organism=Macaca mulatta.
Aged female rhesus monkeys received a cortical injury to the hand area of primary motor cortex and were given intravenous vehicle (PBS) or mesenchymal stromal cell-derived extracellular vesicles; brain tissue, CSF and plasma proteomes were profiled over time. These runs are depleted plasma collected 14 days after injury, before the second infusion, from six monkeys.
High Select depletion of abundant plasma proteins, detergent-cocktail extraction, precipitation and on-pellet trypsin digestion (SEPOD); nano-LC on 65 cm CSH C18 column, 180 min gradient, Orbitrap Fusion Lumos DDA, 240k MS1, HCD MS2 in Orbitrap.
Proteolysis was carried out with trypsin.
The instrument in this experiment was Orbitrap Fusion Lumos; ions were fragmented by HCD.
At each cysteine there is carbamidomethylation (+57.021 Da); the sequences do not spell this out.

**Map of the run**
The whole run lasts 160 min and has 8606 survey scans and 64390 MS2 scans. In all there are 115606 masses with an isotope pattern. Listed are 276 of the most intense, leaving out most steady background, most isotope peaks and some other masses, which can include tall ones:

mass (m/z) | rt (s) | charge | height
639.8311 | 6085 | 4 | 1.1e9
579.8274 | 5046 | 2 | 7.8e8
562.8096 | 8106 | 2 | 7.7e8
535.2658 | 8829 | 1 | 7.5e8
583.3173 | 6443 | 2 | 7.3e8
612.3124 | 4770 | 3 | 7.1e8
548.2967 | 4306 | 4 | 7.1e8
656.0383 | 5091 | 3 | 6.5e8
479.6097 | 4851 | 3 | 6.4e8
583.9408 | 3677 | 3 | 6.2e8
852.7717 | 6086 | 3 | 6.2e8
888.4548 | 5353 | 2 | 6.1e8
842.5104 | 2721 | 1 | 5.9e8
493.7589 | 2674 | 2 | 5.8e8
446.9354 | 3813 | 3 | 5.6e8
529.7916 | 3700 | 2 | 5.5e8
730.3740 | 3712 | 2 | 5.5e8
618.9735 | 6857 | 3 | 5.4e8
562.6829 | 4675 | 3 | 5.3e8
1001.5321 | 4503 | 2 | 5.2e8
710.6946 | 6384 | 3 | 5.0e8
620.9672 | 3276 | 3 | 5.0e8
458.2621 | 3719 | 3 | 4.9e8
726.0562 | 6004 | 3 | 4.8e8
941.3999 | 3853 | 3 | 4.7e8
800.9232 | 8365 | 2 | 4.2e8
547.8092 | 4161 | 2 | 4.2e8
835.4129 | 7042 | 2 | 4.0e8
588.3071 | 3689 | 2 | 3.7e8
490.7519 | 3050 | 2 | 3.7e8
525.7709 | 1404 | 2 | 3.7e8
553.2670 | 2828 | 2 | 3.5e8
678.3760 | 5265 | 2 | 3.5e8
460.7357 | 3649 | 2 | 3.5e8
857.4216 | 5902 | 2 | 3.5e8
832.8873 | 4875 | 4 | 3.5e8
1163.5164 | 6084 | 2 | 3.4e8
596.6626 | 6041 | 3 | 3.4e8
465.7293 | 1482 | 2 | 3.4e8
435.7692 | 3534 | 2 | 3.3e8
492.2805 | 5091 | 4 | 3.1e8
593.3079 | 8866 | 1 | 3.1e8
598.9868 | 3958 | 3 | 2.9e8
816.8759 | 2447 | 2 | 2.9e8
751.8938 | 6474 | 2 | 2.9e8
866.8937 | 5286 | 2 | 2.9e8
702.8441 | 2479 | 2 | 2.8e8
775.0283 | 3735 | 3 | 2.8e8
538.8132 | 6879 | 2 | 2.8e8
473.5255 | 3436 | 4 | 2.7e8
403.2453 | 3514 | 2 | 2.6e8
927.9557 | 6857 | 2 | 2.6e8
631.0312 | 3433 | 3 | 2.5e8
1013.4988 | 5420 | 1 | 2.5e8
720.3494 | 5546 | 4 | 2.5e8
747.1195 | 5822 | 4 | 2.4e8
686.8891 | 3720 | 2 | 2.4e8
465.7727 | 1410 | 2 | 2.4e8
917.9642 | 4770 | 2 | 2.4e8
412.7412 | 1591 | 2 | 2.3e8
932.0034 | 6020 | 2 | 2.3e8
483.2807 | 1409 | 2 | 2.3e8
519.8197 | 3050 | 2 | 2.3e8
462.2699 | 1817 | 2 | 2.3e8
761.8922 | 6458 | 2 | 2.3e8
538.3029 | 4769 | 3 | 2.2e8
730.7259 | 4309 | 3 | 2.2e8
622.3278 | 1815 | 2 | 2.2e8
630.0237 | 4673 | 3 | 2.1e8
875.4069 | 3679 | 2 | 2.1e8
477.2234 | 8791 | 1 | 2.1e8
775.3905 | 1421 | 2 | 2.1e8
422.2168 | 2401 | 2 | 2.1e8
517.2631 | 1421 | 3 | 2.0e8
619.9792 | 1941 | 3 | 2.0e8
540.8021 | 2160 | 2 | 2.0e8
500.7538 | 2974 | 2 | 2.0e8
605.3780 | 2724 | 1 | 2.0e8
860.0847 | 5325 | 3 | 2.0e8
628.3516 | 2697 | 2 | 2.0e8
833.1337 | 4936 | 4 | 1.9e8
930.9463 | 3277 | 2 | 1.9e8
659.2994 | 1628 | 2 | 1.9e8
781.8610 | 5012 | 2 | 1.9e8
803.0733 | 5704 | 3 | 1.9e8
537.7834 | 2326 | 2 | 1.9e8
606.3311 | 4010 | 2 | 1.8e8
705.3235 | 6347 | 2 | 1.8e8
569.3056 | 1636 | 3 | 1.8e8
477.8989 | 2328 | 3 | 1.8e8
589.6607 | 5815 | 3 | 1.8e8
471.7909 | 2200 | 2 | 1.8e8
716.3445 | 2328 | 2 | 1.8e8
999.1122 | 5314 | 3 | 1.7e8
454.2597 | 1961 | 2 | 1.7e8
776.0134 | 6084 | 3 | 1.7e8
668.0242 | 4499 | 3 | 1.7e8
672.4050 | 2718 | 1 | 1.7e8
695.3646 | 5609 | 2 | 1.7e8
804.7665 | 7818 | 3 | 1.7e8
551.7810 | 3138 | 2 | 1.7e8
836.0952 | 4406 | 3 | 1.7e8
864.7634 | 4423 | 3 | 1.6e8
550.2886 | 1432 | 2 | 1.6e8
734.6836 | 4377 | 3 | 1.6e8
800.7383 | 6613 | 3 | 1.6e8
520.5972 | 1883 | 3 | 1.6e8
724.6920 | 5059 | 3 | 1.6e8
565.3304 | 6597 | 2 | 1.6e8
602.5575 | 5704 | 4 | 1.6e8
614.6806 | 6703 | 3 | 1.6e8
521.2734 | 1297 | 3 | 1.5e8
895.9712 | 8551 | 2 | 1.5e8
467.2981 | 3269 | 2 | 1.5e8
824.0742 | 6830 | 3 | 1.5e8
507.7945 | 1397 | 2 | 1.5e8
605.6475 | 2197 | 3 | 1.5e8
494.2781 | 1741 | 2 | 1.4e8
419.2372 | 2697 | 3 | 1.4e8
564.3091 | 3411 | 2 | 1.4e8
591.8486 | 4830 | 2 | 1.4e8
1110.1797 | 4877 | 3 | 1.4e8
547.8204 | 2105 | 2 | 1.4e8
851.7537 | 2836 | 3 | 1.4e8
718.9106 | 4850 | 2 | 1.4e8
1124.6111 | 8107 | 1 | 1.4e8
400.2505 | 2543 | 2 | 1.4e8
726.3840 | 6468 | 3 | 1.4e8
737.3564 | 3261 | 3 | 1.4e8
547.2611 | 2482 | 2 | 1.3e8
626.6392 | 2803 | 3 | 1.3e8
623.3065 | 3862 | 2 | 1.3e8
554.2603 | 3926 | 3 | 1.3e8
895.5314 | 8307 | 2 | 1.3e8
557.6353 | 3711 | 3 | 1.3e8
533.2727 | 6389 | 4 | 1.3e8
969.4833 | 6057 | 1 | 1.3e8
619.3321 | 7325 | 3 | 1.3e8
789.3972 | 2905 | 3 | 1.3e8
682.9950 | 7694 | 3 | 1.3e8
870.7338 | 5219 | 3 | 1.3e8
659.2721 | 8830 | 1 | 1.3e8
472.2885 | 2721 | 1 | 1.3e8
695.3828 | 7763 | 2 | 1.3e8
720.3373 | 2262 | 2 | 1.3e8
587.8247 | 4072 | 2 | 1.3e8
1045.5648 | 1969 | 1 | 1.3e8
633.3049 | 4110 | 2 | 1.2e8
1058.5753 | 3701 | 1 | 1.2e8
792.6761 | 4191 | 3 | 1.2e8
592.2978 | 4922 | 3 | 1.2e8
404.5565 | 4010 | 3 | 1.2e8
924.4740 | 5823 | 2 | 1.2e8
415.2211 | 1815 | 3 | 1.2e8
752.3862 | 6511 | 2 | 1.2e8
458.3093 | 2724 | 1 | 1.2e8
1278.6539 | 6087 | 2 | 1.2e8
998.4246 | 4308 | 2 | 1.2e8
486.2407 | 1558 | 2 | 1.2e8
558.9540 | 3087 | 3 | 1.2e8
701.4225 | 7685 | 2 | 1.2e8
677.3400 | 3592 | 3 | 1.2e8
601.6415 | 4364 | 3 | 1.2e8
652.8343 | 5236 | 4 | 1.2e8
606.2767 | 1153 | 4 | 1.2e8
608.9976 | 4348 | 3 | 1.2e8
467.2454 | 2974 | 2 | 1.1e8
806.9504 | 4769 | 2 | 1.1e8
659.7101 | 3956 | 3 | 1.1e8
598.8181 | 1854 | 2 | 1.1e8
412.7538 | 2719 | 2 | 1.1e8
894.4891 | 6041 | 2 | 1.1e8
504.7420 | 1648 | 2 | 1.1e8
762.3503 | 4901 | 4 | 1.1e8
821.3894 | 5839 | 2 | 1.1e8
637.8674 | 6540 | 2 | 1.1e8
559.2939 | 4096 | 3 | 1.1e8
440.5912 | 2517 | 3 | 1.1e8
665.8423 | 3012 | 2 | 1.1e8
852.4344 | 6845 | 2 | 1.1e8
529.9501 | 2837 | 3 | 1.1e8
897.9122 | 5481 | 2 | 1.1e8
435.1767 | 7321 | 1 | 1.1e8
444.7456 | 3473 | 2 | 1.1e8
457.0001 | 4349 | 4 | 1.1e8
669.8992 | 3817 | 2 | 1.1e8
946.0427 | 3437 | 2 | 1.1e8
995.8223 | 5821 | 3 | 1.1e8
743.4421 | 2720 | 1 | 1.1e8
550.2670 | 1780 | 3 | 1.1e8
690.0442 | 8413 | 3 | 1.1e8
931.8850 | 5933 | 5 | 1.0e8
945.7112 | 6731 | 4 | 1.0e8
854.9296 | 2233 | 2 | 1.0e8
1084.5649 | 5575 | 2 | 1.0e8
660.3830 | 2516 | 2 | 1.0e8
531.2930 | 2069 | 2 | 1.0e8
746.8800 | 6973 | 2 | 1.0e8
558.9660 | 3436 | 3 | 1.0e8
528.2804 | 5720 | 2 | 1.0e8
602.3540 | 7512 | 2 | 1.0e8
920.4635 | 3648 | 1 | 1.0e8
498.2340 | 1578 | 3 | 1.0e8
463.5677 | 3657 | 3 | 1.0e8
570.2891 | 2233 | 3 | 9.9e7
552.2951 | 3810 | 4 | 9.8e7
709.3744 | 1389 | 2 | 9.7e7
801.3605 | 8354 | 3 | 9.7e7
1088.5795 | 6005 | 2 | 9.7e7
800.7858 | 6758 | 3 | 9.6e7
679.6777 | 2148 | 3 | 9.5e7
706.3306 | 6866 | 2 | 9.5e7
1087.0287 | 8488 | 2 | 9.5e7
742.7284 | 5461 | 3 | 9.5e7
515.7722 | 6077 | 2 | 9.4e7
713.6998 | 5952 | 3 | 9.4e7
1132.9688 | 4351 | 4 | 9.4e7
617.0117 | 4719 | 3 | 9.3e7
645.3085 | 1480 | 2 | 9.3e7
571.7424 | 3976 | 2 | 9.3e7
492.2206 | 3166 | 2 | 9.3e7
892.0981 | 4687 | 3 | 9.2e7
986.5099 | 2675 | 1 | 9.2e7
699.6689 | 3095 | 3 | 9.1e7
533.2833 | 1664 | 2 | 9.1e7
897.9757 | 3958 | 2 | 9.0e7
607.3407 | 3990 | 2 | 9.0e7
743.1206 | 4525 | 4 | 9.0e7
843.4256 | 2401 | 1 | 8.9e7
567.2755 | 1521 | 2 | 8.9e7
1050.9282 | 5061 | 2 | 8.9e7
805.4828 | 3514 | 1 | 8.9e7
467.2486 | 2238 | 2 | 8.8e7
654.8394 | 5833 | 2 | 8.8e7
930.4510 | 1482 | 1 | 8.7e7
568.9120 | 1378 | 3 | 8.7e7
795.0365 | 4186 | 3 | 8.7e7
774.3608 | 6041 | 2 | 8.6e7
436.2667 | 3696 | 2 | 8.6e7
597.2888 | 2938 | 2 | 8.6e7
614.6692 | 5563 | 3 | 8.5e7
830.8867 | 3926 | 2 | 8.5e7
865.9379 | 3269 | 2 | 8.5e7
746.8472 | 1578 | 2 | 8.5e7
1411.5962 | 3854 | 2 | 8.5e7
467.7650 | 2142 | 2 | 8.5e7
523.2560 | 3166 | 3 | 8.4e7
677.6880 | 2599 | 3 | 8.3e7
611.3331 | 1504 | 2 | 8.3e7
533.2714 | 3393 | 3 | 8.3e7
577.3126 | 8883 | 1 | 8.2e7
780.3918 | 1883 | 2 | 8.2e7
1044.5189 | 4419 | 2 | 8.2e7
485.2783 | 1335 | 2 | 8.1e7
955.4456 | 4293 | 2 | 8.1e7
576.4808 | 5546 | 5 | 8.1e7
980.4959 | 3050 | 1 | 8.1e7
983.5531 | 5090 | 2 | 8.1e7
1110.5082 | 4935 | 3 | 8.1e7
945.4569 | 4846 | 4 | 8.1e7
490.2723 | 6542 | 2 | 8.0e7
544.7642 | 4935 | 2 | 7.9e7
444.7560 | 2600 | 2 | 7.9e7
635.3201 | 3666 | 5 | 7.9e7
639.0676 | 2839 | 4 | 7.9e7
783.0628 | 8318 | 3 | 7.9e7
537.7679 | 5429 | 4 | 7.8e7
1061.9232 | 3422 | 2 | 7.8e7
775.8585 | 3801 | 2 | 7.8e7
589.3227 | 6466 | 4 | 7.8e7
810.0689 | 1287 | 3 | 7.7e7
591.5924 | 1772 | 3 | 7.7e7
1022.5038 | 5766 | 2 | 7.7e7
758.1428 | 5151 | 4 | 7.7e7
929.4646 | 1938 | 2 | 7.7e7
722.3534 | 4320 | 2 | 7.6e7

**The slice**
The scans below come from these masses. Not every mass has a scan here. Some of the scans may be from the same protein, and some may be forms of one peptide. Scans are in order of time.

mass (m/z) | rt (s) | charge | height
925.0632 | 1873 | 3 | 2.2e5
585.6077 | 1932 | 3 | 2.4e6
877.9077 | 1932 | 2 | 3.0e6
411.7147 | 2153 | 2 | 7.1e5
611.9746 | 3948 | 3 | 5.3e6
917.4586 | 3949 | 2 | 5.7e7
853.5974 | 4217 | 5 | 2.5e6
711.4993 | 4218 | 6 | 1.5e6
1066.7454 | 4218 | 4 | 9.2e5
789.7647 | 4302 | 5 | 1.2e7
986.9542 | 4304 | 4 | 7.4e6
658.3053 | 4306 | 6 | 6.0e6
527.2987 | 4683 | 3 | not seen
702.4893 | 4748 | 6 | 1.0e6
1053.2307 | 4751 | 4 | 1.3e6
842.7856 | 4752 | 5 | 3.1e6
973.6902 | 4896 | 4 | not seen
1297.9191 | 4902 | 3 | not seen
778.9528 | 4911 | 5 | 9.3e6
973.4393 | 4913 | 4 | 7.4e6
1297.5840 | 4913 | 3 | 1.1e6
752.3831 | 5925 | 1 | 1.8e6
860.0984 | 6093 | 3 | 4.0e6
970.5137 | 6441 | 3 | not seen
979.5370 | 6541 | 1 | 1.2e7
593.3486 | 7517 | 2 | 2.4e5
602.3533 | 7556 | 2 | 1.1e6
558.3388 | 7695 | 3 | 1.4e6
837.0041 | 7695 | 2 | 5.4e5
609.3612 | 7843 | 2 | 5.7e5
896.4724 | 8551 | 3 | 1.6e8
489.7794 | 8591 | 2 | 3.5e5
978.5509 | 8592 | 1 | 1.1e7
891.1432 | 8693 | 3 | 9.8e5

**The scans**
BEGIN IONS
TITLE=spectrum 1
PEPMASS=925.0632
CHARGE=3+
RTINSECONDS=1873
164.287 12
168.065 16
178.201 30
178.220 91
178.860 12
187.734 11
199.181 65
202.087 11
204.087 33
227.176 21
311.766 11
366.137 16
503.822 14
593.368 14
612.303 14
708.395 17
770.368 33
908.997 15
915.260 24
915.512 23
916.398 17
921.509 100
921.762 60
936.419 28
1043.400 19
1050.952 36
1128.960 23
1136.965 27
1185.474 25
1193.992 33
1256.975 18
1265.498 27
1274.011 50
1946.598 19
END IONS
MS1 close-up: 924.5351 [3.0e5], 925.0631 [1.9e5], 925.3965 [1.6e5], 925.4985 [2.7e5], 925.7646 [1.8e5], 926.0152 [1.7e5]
Leading candidate: LLCNGDNDCGDQSDEANCRRIYK
Certainty: highly likely, 90%
Protein: Complement component C8 beta chain (C8B, A0A1D5RJJ1)
Peaks accounted for:
770.368 y12²⁺
936.419 y15²⁺
1050.952 y17²⁺
1136.965 y19²⁺
1193.992 y20²⁺
1274.011 y21²⁺
227.176 b2
1185.474 y20-NH3²⁺
1265.498 y21-NH3²⁺
199.181 a2

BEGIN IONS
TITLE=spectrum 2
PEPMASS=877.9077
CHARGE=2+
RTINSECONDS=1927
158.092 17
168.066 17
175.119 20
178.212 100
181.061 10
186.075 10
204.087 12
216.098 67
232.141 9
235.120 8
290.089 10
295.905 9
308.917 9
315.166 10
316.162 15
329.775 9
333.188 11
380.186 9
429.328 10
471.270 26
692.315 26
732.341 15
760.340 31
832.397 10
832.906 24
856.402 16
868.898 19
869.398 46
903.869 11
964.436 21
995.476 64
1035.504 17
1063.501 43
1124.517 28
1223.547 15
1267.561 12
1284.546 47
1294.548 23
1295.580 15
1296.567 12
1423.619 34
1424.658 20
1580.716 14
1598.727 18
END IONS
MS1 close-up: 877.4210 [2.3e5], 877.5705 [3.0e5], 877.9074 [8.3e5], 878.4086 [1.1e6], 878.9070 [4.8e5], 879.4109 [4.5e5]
Leading candidate: SQVRCEGFVCAQTGR
Certainty: almost certain, 99%
Protein: a variant or close relative of Complement component C8 beta chain (C8B, A0A1D5RJJ1)
Peaks accounted for:
175.119 y1
232.141 y2
333.188 y3
692.315 y6
995.476 y9
1124.517 y10
1284.546 y11
216.098 b2
315.166 b3
471.270 b4
760.340 b6
964.436 b8
1063.501 b9
158.092 y1-NH3
316.162 y3-NH3
1423.619 y12-NH3
732.341 a6
1035.504 a9
868.898 precursor-H2O²⁺
869.398 precursor-NH3²⁺

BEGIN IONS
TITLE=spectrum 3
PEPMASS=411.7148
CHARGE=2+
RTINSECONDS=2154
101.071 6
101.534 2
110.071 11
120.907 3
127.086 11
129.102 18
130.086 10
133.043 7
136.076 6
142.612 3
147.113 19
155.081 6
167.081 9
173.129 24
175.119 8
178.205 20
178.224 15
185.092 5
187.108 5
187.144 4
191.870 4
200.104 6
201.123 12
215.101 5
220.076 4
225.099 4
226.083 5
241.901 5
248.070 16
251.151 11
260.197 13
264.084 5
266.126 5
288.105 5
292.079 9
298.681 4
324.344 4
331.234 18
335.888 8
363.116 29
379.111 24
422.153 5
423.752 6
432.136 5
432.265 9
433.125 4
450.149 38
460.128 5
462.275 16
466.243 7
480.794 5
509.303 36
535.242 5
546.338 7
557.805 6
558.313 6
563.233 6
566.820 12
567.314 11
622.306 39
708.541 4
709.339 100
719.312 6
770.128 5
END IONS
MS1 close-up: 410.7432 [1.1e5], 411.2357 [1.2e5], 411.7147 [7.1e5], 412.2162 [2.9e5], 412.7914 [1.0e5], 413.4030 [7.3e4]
Leading candidate: LSCMAIK
Certainty: almost certain, 99%
Protein: Biotinidase (BTD, A0A1D5Q9Y5)
Peaks accounted for:
147.113 y1
260.197 y2
331.234 y3
462.275 y4
622.306 y5
709.339 y6
201.123 b2
563.233 b5
129.102 y1-H2O
130.086 y1-NH3
173.129 a2
363.116 int CMA
379.111 int SCM
450.149 int SCMA
133.043 imm(C(cam))

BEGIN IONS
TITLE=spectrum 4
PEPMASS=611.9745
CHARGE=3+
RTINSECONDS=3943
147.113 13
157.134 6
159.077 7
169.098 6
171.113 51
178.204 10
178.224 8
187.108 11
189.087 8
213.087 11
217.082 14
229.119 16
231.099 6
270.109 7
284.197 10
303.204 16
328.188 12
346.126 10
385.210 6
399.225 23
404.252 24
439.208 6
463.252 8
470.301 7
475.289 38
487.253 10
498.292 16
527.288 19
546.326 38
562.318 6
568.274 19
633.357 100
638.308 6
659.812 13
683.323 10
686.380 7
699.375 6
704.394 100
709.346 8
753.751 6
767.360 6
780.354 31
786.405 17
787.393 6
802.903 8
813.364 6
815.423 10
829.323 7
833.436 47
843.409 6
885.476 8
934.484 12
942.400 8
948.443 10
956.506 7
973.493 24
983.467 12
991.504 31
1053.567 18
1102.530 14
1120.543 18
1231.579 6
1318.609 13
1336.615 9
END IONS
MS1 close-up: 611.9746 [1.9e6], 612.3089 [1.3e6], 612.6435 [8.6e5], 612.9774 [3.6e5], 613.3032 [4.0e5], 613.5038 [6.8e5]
Leading candidate: AVLDVSEEGTEASAATGVK
Certainty: almost certain, 99%
Protein: Serpin family A member 3 (SERPINA3, F6SL92)
Peaks accounted for:
147.113 y1
303.204 y3
404.252 y4
475.289 y5
546.326 y6
633.357 y7
704.394 y8
833.436 y9
934.484 y10
991.504 y11
1120.543 y12
1336.615 y14
171.113 b2
284.197 b3
399.225 b4
498.292 b5
843.409 b8
686.380 y8-H2O
815.423 y9-H2O
973.493 y11-H2O
487.253 y11-H2O²⁺
1102.530 y12-H2O
1231.579 y13-H2O
1318.609 y14-H2O
659.812 y14-H2O²⁺
709.346 y15-H2O²⁺
983.467 b10-H2O
470.301 a5
159.077 int GT
169.098 int VS-H2O
187.108 int VS
189.087 int SE-CO
213.087 int TE-H2O
217.082 int SE
229.119 int LD
231.099 int TE
328.188 int VLD
346.126 int SEE

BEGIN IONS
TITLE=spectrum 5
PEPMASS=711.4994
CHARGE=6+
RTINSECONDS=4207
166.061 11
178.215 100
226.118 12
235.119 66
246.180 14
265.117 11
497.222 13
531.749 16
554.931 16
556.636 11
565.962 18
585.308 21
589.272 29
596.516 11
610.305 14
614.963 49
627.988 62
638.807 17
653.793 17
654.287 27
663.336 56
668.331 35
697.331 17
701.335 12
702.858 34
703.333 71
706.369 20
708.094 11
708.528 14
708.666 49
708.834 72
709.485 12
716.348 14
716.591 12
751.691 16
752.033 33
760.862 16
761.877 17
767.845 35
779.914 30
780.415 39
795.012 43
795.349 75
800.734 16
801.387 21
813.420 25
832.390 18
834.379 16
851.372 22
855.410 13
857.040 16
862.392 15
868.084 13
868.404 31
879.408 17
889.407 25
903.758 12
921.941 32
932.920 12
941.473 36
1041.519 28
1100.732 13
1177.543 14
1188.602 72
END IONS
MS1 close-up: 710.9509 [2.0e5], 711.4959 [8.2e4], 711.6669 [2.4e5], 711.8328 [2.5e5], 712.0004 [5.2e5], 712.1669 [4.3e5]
Leading candidate: YRYAYLLRPSQFHGEPCNFSDKEVEDCVTNRPCR
Certainty: highly likely, 90%
Protein: Complement component C8 beta chain (C8B, A0A1D5RJJ1)
Peaks accounted for:
531.749 y8²⁺
1177.543 y9
589.272 y9²⁺
653.793 y10²⁺
703.333 y11²⁺
767.845 y12²⁺
554.931 y13³⁺
889.407 y14²⁺
932.920 y15²⁺
795.012 y19³⁺
857.040 y21³⁺
706.369 b11²⁺
779.914 b12²⁺
565.962 b13³⁺
941.473 b15²⁺
627.988 b15³⁺
751.691 b18³⁺
800.734 b19³⁺
868.084 b21³⁺
708.666 precursor-NH3⁶⁺
708.834 precursor-NH3⁶⁺ 13C
780.415 b12²⁺ 13C
795.349 y19³⁺ 13C

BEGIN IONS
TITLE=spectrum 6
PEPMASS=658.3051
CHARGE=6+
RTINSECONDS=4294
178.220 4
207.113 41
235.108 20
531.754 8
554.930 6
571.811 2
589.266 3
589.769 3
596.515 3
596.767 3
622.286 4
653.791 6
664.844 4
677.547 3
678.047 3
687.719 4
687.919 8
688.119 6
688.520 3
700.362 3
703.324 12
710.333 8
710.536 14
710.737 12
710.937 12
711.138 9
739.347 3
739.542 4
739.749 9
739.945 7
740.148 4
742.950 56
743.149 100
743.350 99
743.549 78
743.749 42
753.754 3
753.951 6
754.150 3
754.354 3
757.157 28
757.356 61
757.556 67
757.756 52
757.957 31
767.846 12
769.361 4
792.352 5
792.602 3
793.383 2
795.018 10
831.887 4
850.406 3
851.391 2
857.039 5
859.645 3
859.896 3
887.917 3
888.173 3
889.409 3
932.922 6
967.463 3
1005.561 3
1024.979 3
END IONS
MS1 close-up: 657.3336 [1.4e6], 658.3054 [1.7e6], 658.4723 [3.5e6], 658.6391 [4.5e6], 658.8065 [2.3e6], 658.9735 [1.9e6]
Relative to scan 5, the neutral mass is about 319.17 Da lighter. The peaks in common include scan 5's y10²⁺, y11²⁺, y12²⁺, y13³⁺, y14²⁺, y15²⁺, y19³⁺ and y21³⁺.
Leading candidate: YAYLLRPSQFHGEPCNFSDKEVEDCVTNRPCR
Certainty: highly likely, 90%
Protein: Complement component C8 beta chain (C8B, A0A1D5RJJ1)
Peaks accounted for:
531.754 y8²⁺
589.266 y9²⁺
653.791 y10²⁺
703.324 y11²⁺
767.846 y12²⁺
831.887 y13²⁺
554.930 y13³⁺
889.409 y14²⁺
932.922 y15²⁺
622.286 y15³⁺
795.018 y19³⁺
857.039 y21³⁺
235.108 b2
967.463 b16²⁺
207.113 a2
589.769 y9²⁺ 13C

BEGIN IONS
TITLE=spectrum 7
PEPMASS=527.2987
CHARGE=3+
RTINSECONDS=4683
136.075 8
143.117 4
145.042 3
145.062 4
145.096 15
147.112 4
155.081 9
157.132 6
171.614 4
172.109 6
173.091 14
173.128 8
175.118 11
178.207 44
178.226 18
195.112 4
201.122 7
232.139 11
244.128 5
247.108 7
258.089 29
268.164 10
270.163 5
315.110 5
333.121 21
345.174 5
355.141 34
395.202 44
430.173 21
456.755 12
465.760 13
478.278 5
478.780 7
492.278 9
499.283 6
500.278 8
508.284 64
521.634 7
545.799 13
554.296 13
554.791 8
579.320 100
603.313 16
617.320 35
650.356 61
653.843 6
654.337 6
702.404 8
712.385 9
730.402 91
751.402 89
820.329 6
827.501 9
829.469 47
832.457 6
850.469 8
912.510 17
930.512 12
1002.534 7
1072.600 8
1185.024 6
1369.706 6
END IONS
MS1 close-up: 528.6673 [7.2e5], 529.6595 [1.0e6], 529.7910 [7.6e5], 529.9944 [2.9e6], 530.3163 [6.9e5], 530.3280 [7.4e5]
Leading candidate: KSGLSSGLVTAALYGR
Certainty: almost certain, 99%
Protein: Biotinidase (BTD, A0A1D5Q9Y5)
Peaks accounted for:
175.118 y1
232.139 y2
395.202 y3
508.284 y4
579.320 y5
650.356 y6
751.402 y7
850.469 y8
617.320 b7
730.402 b8
829.469 b9
930.512 b10
465.760 b10²⁺
1072.600 b12
832.457 y8-H2O
545.799 y11-NH3²⁺
712.385 b8-H2O
912.510 b10-H2O
456.755 b10-H2O²⁺
492.278 b11-H2O²⁺
702.404 a8
145.096 int TA-CO
155.081 int TA-H2O
173.091 int TA
173.128 int LS-CO
201.122 int LS
244.128 int TAA
345.174 int SGLS
136.075 imm(Y)

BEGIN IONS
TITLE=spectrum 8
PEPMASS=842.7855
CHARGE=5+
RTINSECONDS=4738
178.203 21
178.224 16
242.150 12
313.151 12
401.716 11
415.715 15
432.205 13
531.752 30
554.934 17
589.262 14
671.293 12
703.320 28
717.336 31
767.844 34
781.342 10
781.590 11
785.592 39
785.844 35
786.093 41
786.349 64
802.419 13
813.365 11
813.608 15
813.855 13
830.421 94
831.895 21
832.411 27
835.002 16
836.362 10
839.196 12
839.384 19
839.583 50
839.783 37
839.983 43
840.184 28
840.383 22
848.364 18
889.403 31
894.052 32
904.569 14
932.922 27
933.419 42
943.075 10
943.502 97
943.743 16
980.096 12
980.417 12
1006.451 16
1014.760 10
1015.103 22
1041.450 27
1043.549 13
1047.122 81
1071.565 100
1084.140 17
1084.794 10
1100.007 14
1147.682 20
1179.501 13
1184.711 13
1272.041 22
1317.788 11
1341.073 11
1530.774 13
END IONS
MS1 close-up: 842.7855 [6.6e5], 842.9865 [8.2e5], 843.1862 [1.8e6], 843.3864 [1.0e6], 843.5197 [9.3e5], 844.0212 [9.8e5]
Leading candidate: YRYAYLLQPSQFHGEACNFSDKEVEDCVTNRPCR
Certainty: almost certain, 99%
Protein: a variant or close relative of Complement component C8 beta chain (C8B, A0A1D5RJJ1)
Peaks accounted for:
432.205 y3
531.752 y8²⁺
589.262 y9²⁺
703.320 y11²⁺
767.844 y12²⁺
831.895 y13²⁺
554.934 y13³⁺
889.403 y14²⁺
932.922 y15²⁺
1006.451 y16²⁺
786.349 y19³⁺
1272.041 y21²⁺
848.364 y21³⁺
894.052 y22³⁺
943.075 y23³⁺
1014.760 y25³⁺
1047.122 y26³⁺
717.336 b5
830.421 b6
415.715 b6²⁺
943.502 b7
1071.565 b8
1530.774 b12
1100.007 b18²⁺
839.196 precursor-H2O⁵⁺
839.384 precursor-NH3⁵⁺
242.150 int LQ
313.151 int QPS
839.583 precursor-NH3⁵⁺ 13C
839.783 precursor-NH3⁵⁺ 13C2
839.983 precursor-NH3⁵⁺ 13C3
933.419 y15²⁺ 13C
Further peaks fit a co-eluting peptide: VGLVAVDKGVFVLNKK [z=2] - y8 904.569, y10 1147.682, b12 1184.711, y12 1317.788

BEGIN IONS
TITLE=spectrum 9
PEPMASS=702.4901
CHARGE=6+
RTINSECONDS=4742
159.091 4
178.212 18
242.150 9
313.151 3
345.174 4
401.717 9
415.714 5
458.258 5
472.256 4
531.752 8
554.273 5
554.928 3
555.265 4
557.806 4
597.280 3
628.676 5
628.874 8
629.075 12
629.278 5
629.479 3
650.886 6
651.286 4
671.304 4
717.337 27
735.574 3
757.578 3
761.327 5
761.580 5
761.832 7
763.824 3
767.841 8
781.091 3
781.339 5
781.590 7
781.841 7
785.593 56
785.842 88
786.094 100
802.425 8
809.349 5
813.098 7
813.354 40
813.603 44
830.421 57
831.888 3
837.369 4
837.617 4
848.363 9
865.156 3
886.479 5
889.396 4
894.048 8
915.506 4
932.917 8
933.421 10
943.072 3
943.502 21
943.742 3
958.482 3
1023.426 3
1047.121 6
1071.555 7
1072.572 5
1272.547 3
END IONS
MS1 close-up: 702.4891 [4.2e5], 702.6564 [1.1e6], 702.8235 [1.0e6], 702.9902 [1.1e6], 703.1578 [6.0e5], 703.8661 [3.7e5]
The same neutral mass as scan 8, in a different charge state and at about the same time. Recurring here: that scan's y13²⁺, y13³⁺, y14²⁺, y15²⁺, y21³⁺, y22³⁺, y23³⁺ and y26³⁺.
Leading candidate: YRYAYLLQPSQFHGEACNFSDKEVEDCVTNRPCR
Certainty: highly likely, 90%
Protein: a variant or close relative of Complement component C8 beta chain (C8B, A0A1D5RJJ1)
Peaks accounted for:
531.752 y8²⁺
767.841 y12²⁺
831.888 y13²⁺
554.928 y13³⁺
889.396 y14²⁺
932.917 y15²⁺
671.304 y16³⁺
848.363 y21³⁺
894.048 y22³⁺
943.072 y23³⁺
1047.121 y26³⁺
554.273 b4
717.337 b5
830.421 b6
415.714 b6²⁺
943.502 b7
472.256 b7²⁺
1071.555 b8
802.425 a6
915.506 a7
313.151 int QPS
597.280 int PSQFH
555.265 y13³⁺ 13C
933.421 y15²⁺ 13C

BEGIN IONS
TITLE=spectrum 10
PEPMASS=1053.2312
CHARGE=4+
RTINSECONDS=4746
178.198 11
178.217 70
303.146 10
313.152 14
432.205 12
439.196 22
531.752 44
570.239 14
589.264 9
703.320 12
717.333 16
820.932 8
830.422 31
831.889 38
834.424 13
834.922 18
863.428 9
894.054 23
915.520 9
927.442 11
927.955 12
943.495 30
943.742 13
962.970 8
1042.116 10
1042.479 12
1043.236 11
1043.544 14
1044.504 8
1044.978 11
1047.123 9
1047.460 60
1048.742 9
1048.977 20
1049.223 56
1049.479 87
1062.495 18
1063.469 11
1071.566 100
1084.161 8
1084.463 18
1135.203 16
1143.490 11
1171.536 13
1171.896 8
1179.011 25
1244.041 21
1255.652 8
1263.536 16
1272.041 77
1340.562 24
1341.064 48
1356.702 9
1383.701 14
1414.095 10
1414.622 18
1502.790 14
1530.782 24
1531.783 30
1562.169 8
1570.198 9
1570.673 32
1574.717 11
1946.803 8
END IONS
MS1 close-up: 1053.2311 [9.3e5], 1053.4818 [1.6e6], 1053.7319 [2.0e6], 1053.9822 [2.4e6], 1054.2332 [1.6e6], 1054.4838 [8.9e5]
The same neutral mass as scan 9, in a different charge state and at about the same time. Recurring here: scan 9's b5, b6, b7, b8, y8²⁺, y13²⁺, y22³⁺ and y26³⁺.
Leading candidate: YRYAYLLQPSQFHGEACNFSDKEVEDCVTNRPCR
Certainty: highly likely, 90%
Protein: a variant or close relative of Complement component C8 beta chain (C8B, A0A1D5RJJ1)
Peaks accounted for:
432.205 y3
1062.495 y8
531.752 y8²⁺
589.264 y9²⁺
703.320 y11²⁺
831.889 y13²⁺
1063.469 y17²⁺
1143.490 y18²⁺
1179.011 y19²⁺
1272.041 y21²⁺
1340.562 y22²⁺
894.054 y22³⁺
1414.095 y23²⁺
1570.198 y26²⁺
1047.123 y26³⁺
717.333 b5
830.422 b6
943.495 b7
1071.566 b8
1255.652 b10
1383.701 b11
1530.782 b12
834.424 b13²⁺
927.442 b15²⁺
962.970 b16²⁺
1574.717 b26²⁺
1263.536 y21-NH3²⁺
303.146 b2-NH3
1502.790 a12
1048.742 precursor-H2O⁴⁺
1048.977 precursor-NH3⁴⁺
313.152 int QPS
834.922 b13²⁺ 13C
1049.223 precursor-NH3⁴⁺ 13C
1049.479 precursor-NH3⁴⁺ 13C2
1341.064 y22²⁺ 13C
1531.783 b12 13C

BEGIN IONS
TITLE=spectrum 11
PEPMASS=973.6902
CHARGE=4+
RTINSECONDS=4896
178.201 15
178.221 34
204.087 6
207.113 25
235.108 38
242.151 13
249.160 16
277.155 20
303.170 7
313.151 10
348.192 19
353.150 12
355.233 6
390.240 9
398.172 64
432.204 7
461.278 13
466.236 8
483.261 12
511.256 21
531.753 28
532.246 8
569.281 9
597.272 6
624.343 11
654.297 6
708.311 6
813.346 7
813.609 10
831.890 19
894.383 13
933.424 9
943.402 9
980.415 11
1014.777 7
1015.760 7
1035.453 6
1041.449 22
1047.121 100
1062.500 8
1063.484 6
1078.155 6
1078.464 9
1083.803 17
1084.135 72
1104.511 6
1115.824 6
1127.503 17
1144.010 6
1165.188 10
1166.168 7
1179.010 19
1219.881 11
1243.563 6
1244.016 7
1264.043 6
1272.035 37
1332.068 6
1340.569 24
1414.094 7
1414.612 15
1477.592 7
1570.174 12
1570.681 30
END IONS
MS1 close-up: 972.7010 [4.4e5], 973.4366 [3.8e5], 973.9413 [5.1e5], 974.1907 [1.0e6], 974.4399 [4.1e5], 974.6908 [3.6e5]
Leading candidate: YAYLLQPSQFHGEACNFSDKEVEDCVTNRPCR selected as M+1
Certainty: highly likely, 90%
Protein: a variant or close relative of Complement component C8 beta chain (C8B, A0A1D5RJJ1)
Peaks accounted for:
432.204 y3
1062.500 y8
531.753 y8²⁺
831.890 y13²⁺
1063.484 y17²⁺
1179.010 y19²⁺
1272.035 y21²⁺
1340.569 y22²⁺
1414.094 y23²⁺
1014.777 y25³⁺
1570.174 y26²⁺
1047.121 y26³⁺
1127.503 y28³⁺
1165.188 y29³⁺
235.108 b2
398.172 b3
511.256 b4
624.343 b5
1243.563 b21²⁺
1332.068 y22-NH3²⁺
207.113 a2
483.261 a4
242.151 int LQ
249.160 int YL-CO
277.155 int YL
313.151 int QPS
348.192 int AYL
355.233 int LLQ
390.240 int YLL
461.278 int AYLL
654.297 int PSQFHG
1570.681 y26²⁺ 13C

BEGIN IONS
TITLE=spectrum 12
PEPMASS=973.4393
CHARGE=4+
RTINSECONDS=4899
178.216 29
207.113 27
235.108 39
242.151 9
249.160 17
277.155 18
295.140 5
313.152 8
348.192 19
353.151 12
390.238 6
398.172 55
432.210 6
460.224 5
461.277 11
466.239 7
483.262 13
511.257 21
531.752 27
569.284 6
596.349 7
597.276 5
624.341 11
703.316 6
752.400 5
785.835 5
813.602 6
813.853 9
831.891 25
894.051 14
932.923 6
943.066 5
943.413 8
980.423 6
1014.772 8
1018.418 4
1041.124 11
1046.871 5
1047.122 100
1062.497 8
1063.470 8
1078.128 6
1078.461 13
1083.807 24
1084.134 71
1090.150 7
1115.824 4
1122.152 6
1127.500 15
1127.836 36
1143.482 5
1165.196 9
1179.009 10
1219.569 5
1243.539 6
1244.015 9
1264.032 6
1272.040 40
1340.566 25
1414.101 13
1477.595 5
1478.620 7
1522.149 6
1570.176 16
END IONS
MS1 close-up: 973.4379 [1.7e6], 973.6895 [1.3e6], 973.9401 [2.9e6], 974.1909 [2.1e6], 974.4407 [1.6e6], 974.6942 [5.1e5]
Against scan 8, the neutral mass is about 319.16 Da lighter. Recurring here: scan 8's y11²⁺, y13²⁺, y15²⁺, y21²⁺, y22³⁺, y23³⁺, y25³⁺ and y26³⁺. Shifted by that mass: that scan's b5 to 398.172 (b3 here), b6 to 511.257 (b4 here), b7 to 624.341 (b5 here), b8 to 752.400 (b6 here).
Leading candidate: YAYLLQPSQFHGEACNFSDKEVEDCVTNRPCR
Certainty: almost certain, 99%
Protein: a variant or close relative of Complement component C8 beta chain (C8B, A0A1D5RJJ1)
Peaks accounted for:
1062.497 y8
531.752 y8²⁺
703.316 y11²⁺
831.891 y13²⁺
932.923 y15²⁺
1063.470 y17²⁺
1143.482 y18²⁺
1179.009 y19²⁺
1272.040 y21²⁺
1340.566 y22²⁺
894.051 y22³⁺
1414.101 y23²⁺
943.066 y23³⁺
1014.772 y25³⁺
1570.176 y26²⁺
1047.122 y26³⁺
1127.500 y28³⁺
1165.196 y29³⁺
235.108 b2
398.172 b3
511.257 b4
624.341 b5
752.400 b6
207.113 a2
483.262 a4
596.349 a5
242.151 int LQ
249.160 int YL-CO
277.155 int YL
295.140 int QPS-H2O
313.152 int QPS
348.192 int AYL
390.238 int YLL
461.277 int AYLL
597.276 int PSQFH
1127.836 y28³⁺ 13C

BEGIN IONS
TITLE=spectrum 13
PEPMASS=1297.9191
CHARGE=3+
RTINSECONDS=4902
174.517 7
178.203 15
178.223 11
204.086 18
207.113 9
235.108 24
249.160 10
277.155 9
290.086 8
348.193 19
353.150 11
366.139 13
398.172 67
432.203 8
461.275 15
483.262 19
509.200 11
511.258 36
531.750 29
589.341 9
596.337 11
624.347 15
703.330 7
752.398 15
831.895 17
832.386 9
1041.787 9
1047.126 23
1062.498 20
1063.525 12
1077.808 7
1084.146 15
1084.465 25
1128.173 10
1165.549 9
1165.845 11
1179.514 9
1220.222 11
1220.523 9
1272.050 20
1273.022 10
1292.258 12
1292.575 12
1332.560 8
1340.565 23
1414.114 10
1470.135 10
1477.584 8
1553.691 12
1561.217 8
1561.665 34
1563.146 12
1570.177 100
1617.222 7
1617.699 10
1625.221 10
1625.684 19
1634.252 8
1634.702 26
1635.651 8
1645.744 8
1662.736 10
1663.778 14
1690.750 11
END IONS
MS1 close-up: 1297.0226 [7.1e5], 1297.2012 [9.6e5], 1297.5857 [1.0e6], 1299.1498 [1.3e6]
Leading candidate: YAYLLQPSQFHGEACNFSDKEVEDCVTNRPCR selected as M+1
Certainty: highly likely, 90%
Protein: a variant or close relative of Complement component C8 beta chain (C8B, A0A1D5RJJ1)
Peaks accounted for:
432.203 y3
1062.498 y8
531.750 y8²⁺
703.330 y11²⁺
831.895 y13²⁺
1272.050 y21²⁺
1340.565 y22²⁺
1414.114 y23²⁺
1570.177 y26²⁺
1690.750 y28²⁺
235.108 b2
398.172 b3
511.258 b4
624.347 b5
752.398 b6
1645.744 y13-NH3
1561.665 y26-NH3²⁺
1625.221 y27-H2O²⁺
1625.684 y27-NH3²⁺
207.113 a2
483.262 a4
249.160 int YL-CO
277.155 int YL
348.193 int AYL
461.275 int AYLL

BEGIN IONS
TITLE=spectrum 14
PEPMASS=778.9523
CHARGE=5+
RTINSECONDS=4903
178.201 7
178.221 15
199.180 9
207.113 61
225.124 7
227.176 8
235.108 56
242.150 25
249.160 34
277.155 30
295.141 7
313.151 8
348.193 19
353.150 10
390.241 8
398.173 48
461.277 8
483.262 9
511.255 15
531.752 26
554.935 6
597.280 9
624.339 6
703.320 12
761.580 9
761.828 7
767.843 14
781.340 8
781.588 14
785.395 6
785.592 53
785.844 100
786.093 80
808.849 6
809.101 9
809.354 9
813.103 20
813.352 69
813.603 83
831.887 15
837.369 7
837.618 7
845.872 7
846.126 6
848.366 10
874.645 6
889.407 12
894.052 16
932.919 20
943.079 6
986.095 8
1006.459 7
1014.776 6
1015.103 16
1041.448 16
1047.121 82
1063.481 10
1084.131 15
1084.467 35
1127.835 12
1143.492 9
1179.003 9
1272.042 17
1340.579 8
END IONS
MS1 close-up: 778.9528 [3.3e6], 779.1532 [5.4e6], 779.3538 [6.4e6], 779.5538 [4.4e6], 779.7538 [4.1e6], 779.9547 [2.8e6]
The same neutral mass as scan 12, at another charge and at about the same time. Recurring here: that scan's y18²⁺, y19²⁺, y21²⁺, y22²⁺, y22³⁺, y23³⁺, y25³⁺ and y26³⁺.
Leading candidate: YAYLLQPSQFHGEACNFSDKEVEDCVTNRPCR
Certainty: almost certain, 99%
Protein: a variant or close relative of Complement component C8 beta chain (C8B, A0A1D5RJJ1)
Peaks accounted for:
531.752 y8²⁺
703.320 y11²⁺
767.843 y12²⁺
831.887 y13²⁺
554.935 y13³⁺
889.407 y14²⁺
932.919 y15²⁺
1006.459 y16²⁺
1063.481 y17²⁺
1143.492 y18²⁺
1179.003 y19²⁺
1272.042 y21²⁺
848.366 y21³⁺
1340.579 y22²⁺
894.052 y22³⁺
943.079 y23³⁺
1014.776 y25³⁺
1047.121 y26³⁺
235.108 b2
398.173 b3
511.255 b4
624.339 b5
785.395 y6-H2O
207.113 a2
483.262 a4
295.141 int QPS-H2O
313.151 int QPS
348.193 int AYL
390.241 int YLL
461.277 int AYLL
597.280 int PSQFH
1015.103 y25³⁺ 13C

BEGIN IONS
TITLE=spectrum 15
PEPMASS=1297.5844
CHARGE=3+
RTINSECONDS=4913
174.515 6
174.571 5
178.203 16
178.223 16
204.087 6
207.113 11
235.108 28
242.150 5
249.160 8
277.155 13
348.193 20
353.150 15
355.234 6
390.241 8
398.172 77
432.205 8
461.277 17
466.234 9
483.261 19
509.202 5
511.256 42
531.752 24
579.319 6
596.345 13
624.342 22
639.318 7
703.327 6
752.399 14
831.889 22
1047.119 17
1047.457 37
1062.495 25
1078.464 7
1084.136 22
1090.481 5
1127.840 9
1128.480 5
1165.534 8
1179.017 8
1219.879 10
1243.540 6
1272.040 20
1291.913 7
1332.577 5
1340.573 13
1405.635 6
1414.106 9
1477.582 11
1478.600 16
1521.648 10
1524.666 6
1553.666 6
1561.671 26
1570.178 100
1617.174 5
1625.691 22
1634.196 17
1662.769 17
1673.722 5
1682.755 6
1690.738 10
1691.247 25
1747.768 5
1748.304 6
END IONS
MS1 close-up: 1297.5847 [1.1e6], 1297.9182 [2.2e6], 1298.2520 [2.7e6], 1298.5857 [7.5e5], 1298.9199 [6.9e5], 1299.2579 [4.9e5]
The same neutral mass as scan 12, in a different charge state and at about the same time. Shared peaks include scan 12's y8, y8²⁺, y11²⁺, y13²⁺, y21²⁺, y22²⁺, y23²⁺ and y26²⁺.
Leading candidate: YAYLLQPSQFHGEACNFSDKEVEDCVTNRPCR
Certainty: highly likely, 90%
Protein: a variant or close relative of Complement component C8 beta chain (C8B, A0A1D5RJJ1)
Peaks accounted for:
432.205 y3
1062.495 y8
531.752 y8²⁺
1405.635 y11
703.327 y11²⁺
1662.769 y13
831.889 y13²⁺
1272.040 y21²⁺
1340.573 y22²⁺
1414.106 y23²⁺
1521.648 y25²⁺
1570.178 y26²⁺
1634.196 y27²⁺
1690.738 y28²⁺
235.108 b2
398.172 b3
511.256 b4
624.342 b5
752.399 b6
1561.671 y26-NH3²⁺
1625.691 y27-NH3²⁺
207.113 a2
483.261 a4
596.345 a5
1291.913 precursor-NH3³⁺
242.150 int LQ
249.160 int YL-CO
277.155 int YL
348.193 int AYL
355.234 int LLQ
390.241 int YLL
461.277 int AYLL
1691.247 y28²⁺ 13C

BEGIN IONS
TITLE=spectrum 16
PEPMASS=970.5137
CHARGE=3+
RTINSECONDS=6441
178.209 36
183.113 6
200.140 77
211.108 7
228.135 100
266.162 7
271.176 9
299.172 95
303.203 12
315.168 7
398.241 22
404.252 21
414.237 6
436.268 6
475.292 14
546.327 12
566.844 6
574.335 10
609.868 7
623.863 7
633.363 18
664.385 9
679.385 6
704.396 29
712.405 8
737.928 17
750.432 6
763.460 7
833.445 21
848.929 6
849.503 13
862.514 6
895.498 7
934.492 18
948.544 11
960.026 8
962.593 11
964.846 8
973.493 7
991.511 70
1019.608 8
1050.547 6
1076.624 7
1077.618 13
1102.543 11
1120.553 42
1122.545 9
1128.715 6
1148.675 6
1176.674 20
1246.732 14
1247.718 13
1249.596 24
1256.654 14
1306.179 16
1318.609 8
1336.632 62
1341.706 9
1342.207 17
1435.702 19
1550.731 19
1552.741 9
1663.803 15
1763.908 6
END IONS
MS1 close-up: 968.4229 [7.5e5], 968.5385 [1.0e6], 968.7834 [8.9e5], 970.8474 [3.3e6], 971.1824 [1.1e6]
Against scan 4, the neutral mass is about 1075.62 Da heavier. The peaks in common include scan 4's y6, y7, y8, y9, y10, y11, y12 and y14. Shifted by that mass: that scan's b2 to 1246.732 (b12 here).
Leading candidate: NLAVSQVVHKAVLDVSEEGTEASAATGVK
Certainty: almost certain, 99%
Protein: Serpin family A member 3 (SERPINA3, F6SL92)
Peaks accounted for:
303.203 y3
404.252 y4
475.292 y5
546.327 y6
633.363 y7
704.396 y8
833.445 y9
934.492 y10
991.511 y11
1120.553 y12
1249.596 y13
1336.632 y14
1435.702 y15
1550.731 y16
1663.803 y17
1256.654 y25²⁺
1306.179 y26²⁺
1341.706 y27²⁺
228.135 b2
299.172 b3
398.241 b4
712.405 b7
1076.624 b10
574.335 b11²⁺
1246.732 b12
623.863 b12²⁺
737.928 b14²⁺
895.498 b17²⁺
960.026 b18²⁺
973.493 y11-H2O
1102.543 y12-H2O
1318.609 y14-H2O
211.108 b2-NH3
200.140 a2
271.176 a3
964.846 precursor-NH3³⁺
266.162 int HK
315.168 int VSQ
414.237 int VSQV
436.268 int VHKA
1342.207 y27²⁺ 13C

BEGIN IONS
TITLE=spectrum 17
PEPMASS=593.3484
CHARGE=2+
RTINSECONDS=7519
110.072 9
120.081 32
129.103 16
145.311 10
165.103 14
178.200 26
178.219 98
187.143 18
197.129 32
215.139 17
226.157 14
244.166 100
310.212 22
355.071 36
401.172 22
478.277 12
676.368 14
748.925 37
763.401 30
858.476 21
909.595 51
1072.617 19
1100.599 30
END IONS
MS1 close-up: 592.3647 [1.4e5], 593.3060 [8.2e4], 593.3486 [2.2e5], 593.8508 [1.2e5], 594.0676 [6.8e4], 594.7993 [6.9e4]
Leading candidate: ITLLS(-18.01)AFVDPK
Certainty: less likely, 30%
Protein: Serpin family A member 3 (SERPINA3, F6SL92), if the peptide is right
Peaks accounted for:
244.166 y2
676.368 y6
858.476 y8
1072.617 y10
215.139 b2
129.103 y1-H2O
226.157 y2-H2O
197.129 b2-H2O
310.212 b3-H2O
187.143 a2
120.081 imm(F)

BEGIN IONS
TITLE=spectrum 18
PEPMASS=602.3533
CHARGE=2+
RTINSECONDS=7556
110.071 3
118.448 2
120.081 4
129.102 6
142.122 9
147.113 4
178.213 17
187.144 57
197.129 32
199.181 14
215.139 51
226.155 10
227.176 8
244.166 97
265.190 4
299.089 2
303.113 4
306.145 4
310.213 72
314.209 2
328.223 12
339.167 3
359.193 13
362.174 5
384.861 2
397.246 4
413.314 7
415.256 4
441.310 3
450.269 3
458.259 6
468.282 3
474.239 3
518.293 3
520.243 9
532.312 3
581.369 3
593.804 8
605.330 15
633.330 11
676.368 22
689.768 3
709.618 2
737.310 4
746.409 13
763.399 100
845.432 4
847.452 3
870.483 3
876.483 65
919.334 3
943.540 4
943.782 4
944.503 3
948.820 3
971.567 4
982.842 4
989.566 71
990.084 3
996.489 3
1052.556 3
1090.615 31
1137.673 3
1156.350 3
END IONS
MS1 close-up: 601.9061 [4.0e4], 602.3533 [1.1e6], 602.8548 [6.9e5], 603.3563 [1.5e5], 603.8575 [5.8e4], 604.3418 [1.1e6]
Leading candidate: ITLLSAFVDPK
Certainty: almost certain, 99%
Protein: Serpin family A member 3 (SERPINA3, F6SL92)
Peaks accounted for:
147.113 y1
244.166 y2
359.193 y3
458.259 y4
605.330 y5
676.368 y6
763.399 y7
876.483 y8
989.566 y9
1090.615 y10
215.139 b2
328.223 b3
441.310 b4
129.102 y1-H2O
226.155 y2-H2O
197.129 b2-H2O
310.213 b3-H2O
581.369 b6-H2O
187.144 a2
413.314 a4
199.181 int LL-CO
227.176 int LL
306.145 int SAF
314.209 int LLS
362.174 int FVD
415.256 int TLLS
120.081 imm(F)

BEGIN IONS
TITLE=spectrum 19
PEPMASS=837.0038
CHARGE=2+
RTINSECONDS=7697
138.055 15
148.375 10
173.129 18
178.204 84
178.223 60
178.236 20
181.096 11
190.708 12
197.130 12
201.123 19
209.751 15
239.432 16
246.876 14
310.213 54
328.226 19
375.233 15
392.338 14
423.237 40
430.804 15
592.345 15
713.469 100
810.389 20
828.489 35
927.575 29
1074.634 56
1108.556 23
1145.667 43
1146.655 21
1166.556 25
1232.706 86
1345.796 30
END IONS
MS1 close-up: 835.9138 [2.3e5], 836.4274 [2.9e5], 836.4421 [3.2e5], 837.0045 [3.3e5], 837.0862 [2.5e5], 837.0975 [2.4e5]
Against scan 18, the neutral mass is about 469.30 Da heavier. The peaks in common include that scan's b3. Shifted by that mass: scan 18's y2 to 713.469 (y6 here), y3 to 828.489 (y7 here), y4 to 927.575 (y8 here), y5 to 1074.634 (y9 here), y6 to 1145.667 (y10 here).
Leading candidate: ITLLSAFVDPKITVR
Certainty: almost certain, 99%
Protein: Serpin family A member 3 (SERPINA3, F6SL92)
Peaks accounted for:
375.233 y3
713.469 y6
828.489 y7
927.575 y8
1074.634 y9
1145.667 y10
1232.706 y11
1345.796 y12
328.226 b3
197.130 b2-H2O
310.213 b3-H2O
173.129 int LS-CO
201.123 int LS

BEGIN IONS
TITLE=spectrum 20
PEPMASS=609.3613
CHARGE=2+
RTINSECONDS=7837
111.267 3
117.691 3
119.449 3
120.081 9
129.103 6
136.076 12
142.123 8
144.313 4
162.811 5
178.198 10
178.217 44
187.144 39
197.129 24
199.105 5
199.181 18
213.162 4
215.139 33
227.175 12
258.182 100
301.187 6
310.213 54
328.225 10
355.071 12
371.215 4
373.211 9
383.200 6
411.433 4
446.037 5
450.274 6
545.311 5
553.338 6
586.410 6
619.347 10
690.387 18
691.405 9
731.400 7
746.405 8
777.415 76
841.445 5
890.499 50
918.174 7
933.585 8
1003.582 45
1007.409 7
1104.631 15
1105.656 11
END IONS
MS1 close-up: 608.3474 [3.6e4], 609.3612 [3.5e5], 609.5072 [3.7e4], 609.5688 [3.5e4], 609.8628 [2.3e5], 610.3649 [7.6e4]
Leading candidate: unknown

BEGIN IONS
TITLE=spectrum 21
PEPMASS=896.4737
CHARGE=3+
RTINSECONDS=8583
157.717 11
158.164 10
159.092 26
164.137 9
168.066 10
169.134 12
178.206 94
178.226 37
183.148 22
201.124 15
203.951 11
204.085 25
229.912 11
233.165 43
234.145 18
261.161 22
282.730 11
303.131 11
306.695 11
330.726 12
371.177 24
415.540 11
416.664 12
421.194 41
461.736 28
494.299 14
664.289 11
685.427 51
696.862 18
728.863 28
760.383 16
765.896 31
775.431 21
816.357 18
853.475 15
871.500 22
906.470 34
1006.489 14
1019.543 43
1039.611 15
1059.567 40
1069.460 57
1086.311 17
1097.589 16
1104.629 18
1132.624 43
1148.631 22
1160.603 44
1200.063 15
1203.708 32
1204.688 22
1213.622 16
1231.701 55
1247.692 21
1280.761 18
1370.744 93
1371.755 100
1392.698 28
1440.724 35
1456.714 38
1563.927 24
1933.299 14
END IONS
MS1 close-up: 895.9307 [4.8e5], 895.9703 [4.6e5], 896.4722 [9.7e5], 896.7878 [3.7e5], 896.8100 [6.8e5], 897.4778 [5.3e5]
Leading candidate: FNRPFLMIIVPM(+15.99)DTQNIFFISK
Certainty: highly likely, 90%
Protein: Serpin family A member 3 (SERPINA3, F6SL92)
Peaks accounted for:
234.145 y2
494.299 y4
1097.589 y9
1456.714 y12
728.863 y12²⁺
775.431 b6
906.470 b7
1019.543 b8
1132.624 b9
1231.701 b10
696.862 y12-CH4SO²⁺
1203.708 a10
Further peaks fit a co-eluting peptide: FICPLTGMWPINTLK [z=2] - b2 261.161, b3 421.194, y6 685.427, y7 871.500, y9 1059.567, y12 1370.744

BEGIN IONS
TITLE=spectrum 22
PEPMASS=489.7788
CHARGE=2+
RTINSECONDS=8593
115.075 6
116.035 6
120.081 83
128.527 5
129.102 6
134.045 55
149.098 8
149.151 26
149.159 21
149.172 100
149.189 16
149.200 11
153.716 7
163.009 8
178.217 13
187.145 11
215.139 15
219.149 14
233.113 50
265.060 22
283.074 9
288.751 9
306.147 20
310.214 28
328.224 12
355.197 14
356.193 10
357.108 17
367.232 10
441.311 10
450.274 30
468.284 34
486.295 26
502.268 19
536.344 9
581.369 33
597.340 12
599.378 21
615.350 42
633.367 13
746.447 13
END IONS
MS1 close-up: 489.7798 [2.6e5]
Relative to scan 18, the neutral mass is about 225.15 Da lighter. Shared peaks include that scan's b2, b3 and b4. Moved by the same mass: scan 18's y3 to 134.045 (y1 here), y4 to 233.113 (y2 here).
Leading candidate: ITLLSAFVD
Certainty: almost certain, 99%
Protein: Serpin family A member 3 (SERPINA3, F6SL92)
Peaks accounted for:
134.045 y1
233.113 y2
215.139 b2
328.224 b3
441.311 b4
599.378 b6
746.447 b7
116.035 y1-H2O
310.214 b3-H2O
581.369 b6-H2O
187.145 a2
306.147 int SAF
120.081 imm(F)

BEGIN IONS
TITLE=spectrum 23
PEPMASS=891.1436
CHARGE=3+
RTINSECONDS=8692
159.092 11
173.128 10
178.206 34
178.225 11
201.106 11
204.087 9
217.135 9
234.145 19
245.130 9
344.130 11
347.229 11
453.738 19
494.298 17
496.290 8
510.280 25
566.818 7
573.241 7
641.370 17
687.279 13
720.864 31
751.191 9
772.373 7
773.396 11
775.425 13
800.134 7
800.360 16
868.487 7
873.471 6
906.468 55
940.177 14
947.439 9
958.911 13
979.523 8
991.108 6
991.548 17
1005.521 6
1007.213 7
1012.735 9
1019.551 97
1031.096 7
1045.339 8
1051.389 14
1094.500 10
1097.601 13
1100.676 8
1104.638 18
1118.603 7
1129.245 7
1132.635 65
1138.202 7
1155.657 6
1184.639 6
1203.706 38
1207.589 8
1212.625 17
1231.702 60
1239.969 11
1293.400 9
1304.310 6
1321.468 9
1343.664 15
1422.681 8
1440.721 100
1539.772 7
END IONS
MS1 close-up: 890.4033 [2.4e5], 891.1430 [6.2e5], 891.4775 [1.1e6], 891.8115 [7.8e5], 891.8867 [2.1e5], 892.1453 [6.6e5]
Relative to scan 21, this peptide measures about 15.99 Da lighter. Recurring here: that scan's b6, b7, b8, b9, b10, y2, y4 and y9. Moved by the same mass, divided by the ion's charge: that scan's y12 to 1440.721, y12²⁺ to 720.864.
Leading candidate: FNRPFLMIIVPMDTQNIFFISK
Certainty: almost certain, 99%
Protein: Serpin family A member 3 (SERPINA3, F6SL92)
Peaks accounted for:
234.145 y2
347.229 y3
494.298 y4
641.370 y5
868.487 y7
1097.601 y9
1212.625 y10
1343.664 y11
1440.721 y12
720.864 y12²⁺
775.425 b6
906.468 b7
453.738 b7²⁺
1019.551 b8
510.280 b8²⁺
1132.635 b9
566.818 b9²⁺
1231.702 b10
979.523 y8-NH3
1118.603 y19-H2O²⁺
1104.638 a9
1203.706 a10
217.135 int PF-CO
245.130 int PF
344.130 int PMD
687.279 int PMDTQN

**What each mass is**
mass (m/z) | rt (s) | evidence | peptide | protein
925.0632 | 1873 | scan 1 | LLCNGDNDCGDQSDEANCRRIYK | C8B
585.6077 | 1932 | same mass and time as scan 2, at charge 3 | SQVRCEGFVCAQTGR | a variant or close relative of C8B
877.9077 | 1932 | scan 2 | SQVRCEGFVCAQTGR | a variant or close relative of C8B
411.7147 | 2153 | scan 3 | LSCMAIK | BTD
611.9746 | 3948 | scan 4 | AVLDVSEEGTEASAATGVK | SERPINA3
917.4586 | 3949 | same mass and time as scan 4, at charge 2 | AVLDVSEEGTEASAATGVK | SERPINA3
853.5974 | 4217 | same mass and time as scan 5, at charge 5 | YRYAYLLRPSQFHGEPCNFSDKEVEDCVTNRPCR | C8B
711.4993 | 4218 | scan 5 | YRYAYLLRPSQFHGEPCNFSDKEVEDCVTNRPCR | C8B
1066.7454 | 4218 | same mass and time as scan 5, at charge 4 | YRYAYLLRPSQFHGEPCNFSDKEVEDCVTNRPCR | C8B
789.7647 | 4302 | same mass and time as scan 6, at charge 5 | YAYLLRPSQFHGEPCNFSDKEVEDCVTNRPCR | C8B
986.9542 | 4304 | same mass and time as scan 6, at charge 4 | YAYLLRPSQFHGEPCNFSDKEVEDCVTNRPCR | C8B
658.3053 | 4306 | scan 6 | YAYLLRPSQFHGEPCNFSDKEVEDCVTNRPCR | C8B
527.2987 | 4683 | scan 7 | KSGLSSGLVTAALYGR | BTD
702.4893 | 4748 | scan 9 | YRYAYLLQPSQFHGEACNFSDKEVEDCVTNRPCR | a variant or close relative of C8B
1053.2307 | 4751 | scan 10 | YRYAYLLQPSQFHGEACNFSDKEVEDCVTNRPCR | a variant or close relative of C8B
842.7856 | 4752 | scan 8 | YRYAYLLQPSQFHGEACNFSDKEVEDCVTNRPCR | a variant or close relative of C8B
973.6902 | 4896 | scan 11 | YAYLLQPSQFHGEACNFSDKEVEDCVTNRPCR selected as M+1 | a variant or close relative of C8B
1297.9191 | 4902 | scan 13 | YAYLLQPSQFHGEACNFSDKEVEDCVTNRPCR selected as M+1 | a variant or close relative of C8B
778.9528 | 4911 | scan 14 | YAYLLQPSQFHGEACNFSDKEVEDCVTNRPCR | a variant or close relative of C8B
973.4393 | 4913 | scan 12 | YAYLLQPSQFHGEACNFSDKEVEDCVTNRPCR | a variant or close relative of C8B
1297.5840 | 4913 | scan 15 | YAYLLQPSQFHGEACNFSDKEVEDCVTNRPCR | a variant or close relative of C8B
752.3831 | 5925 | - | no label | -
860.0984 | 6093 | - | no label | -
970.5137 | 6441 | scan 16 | NLAVSQVVHKAVLDVSEEGTEASAATGVK | SERPINA3
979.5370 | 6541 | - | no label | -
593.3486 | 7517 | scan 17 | ITLLS(-18.01)AFVDPK (only a guess) | SERPINA3, if the peptide is right
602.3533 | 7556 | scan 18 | ITLLSAFVDPK | SERPINA3
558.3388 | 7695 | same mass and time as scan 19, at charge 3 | ITLLSAFVDPKITVR | SERPINA3
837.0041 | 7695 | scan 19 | ITLLSAFVDPKITVR | SERPINA3
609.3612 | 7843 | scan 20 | no label | -
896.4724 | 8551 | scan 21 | FNRPFLMIIVPM(+15.99)DTQNIFFISK | SERPINA3
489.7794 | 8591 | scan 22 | ITLLSAFVD | SERPINA3
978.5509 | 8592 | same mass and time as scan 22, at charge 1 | ITLLSAFVD | SERPINA3
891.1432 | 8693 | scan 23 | FNRPFLMIIVPMDTQNIFFISK | SERPINA3

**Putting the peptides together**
- Scans 1, 2, 5, 6, 8, 9, 10, 11, 12, 13, 14 and 15: 6 peptides of Complement component C8 beta chain (C8B, A0A1D5RJJ1) or of its close relatives.
- Scans 3 and 7: 2 peptides of Biotinidase (BTD, A0A1D5Q9Y5). These scans cover residues 188-194 and 553-568 of its 573 residues.
- Scans 4, 16, 18, 19, 21, 22 and 23: 6 peptides of Serpin family A member 3 (SERPINA3, F6SL92). These scans cover residues 351-416 of its 423 residues. Scan 17 may belong here too.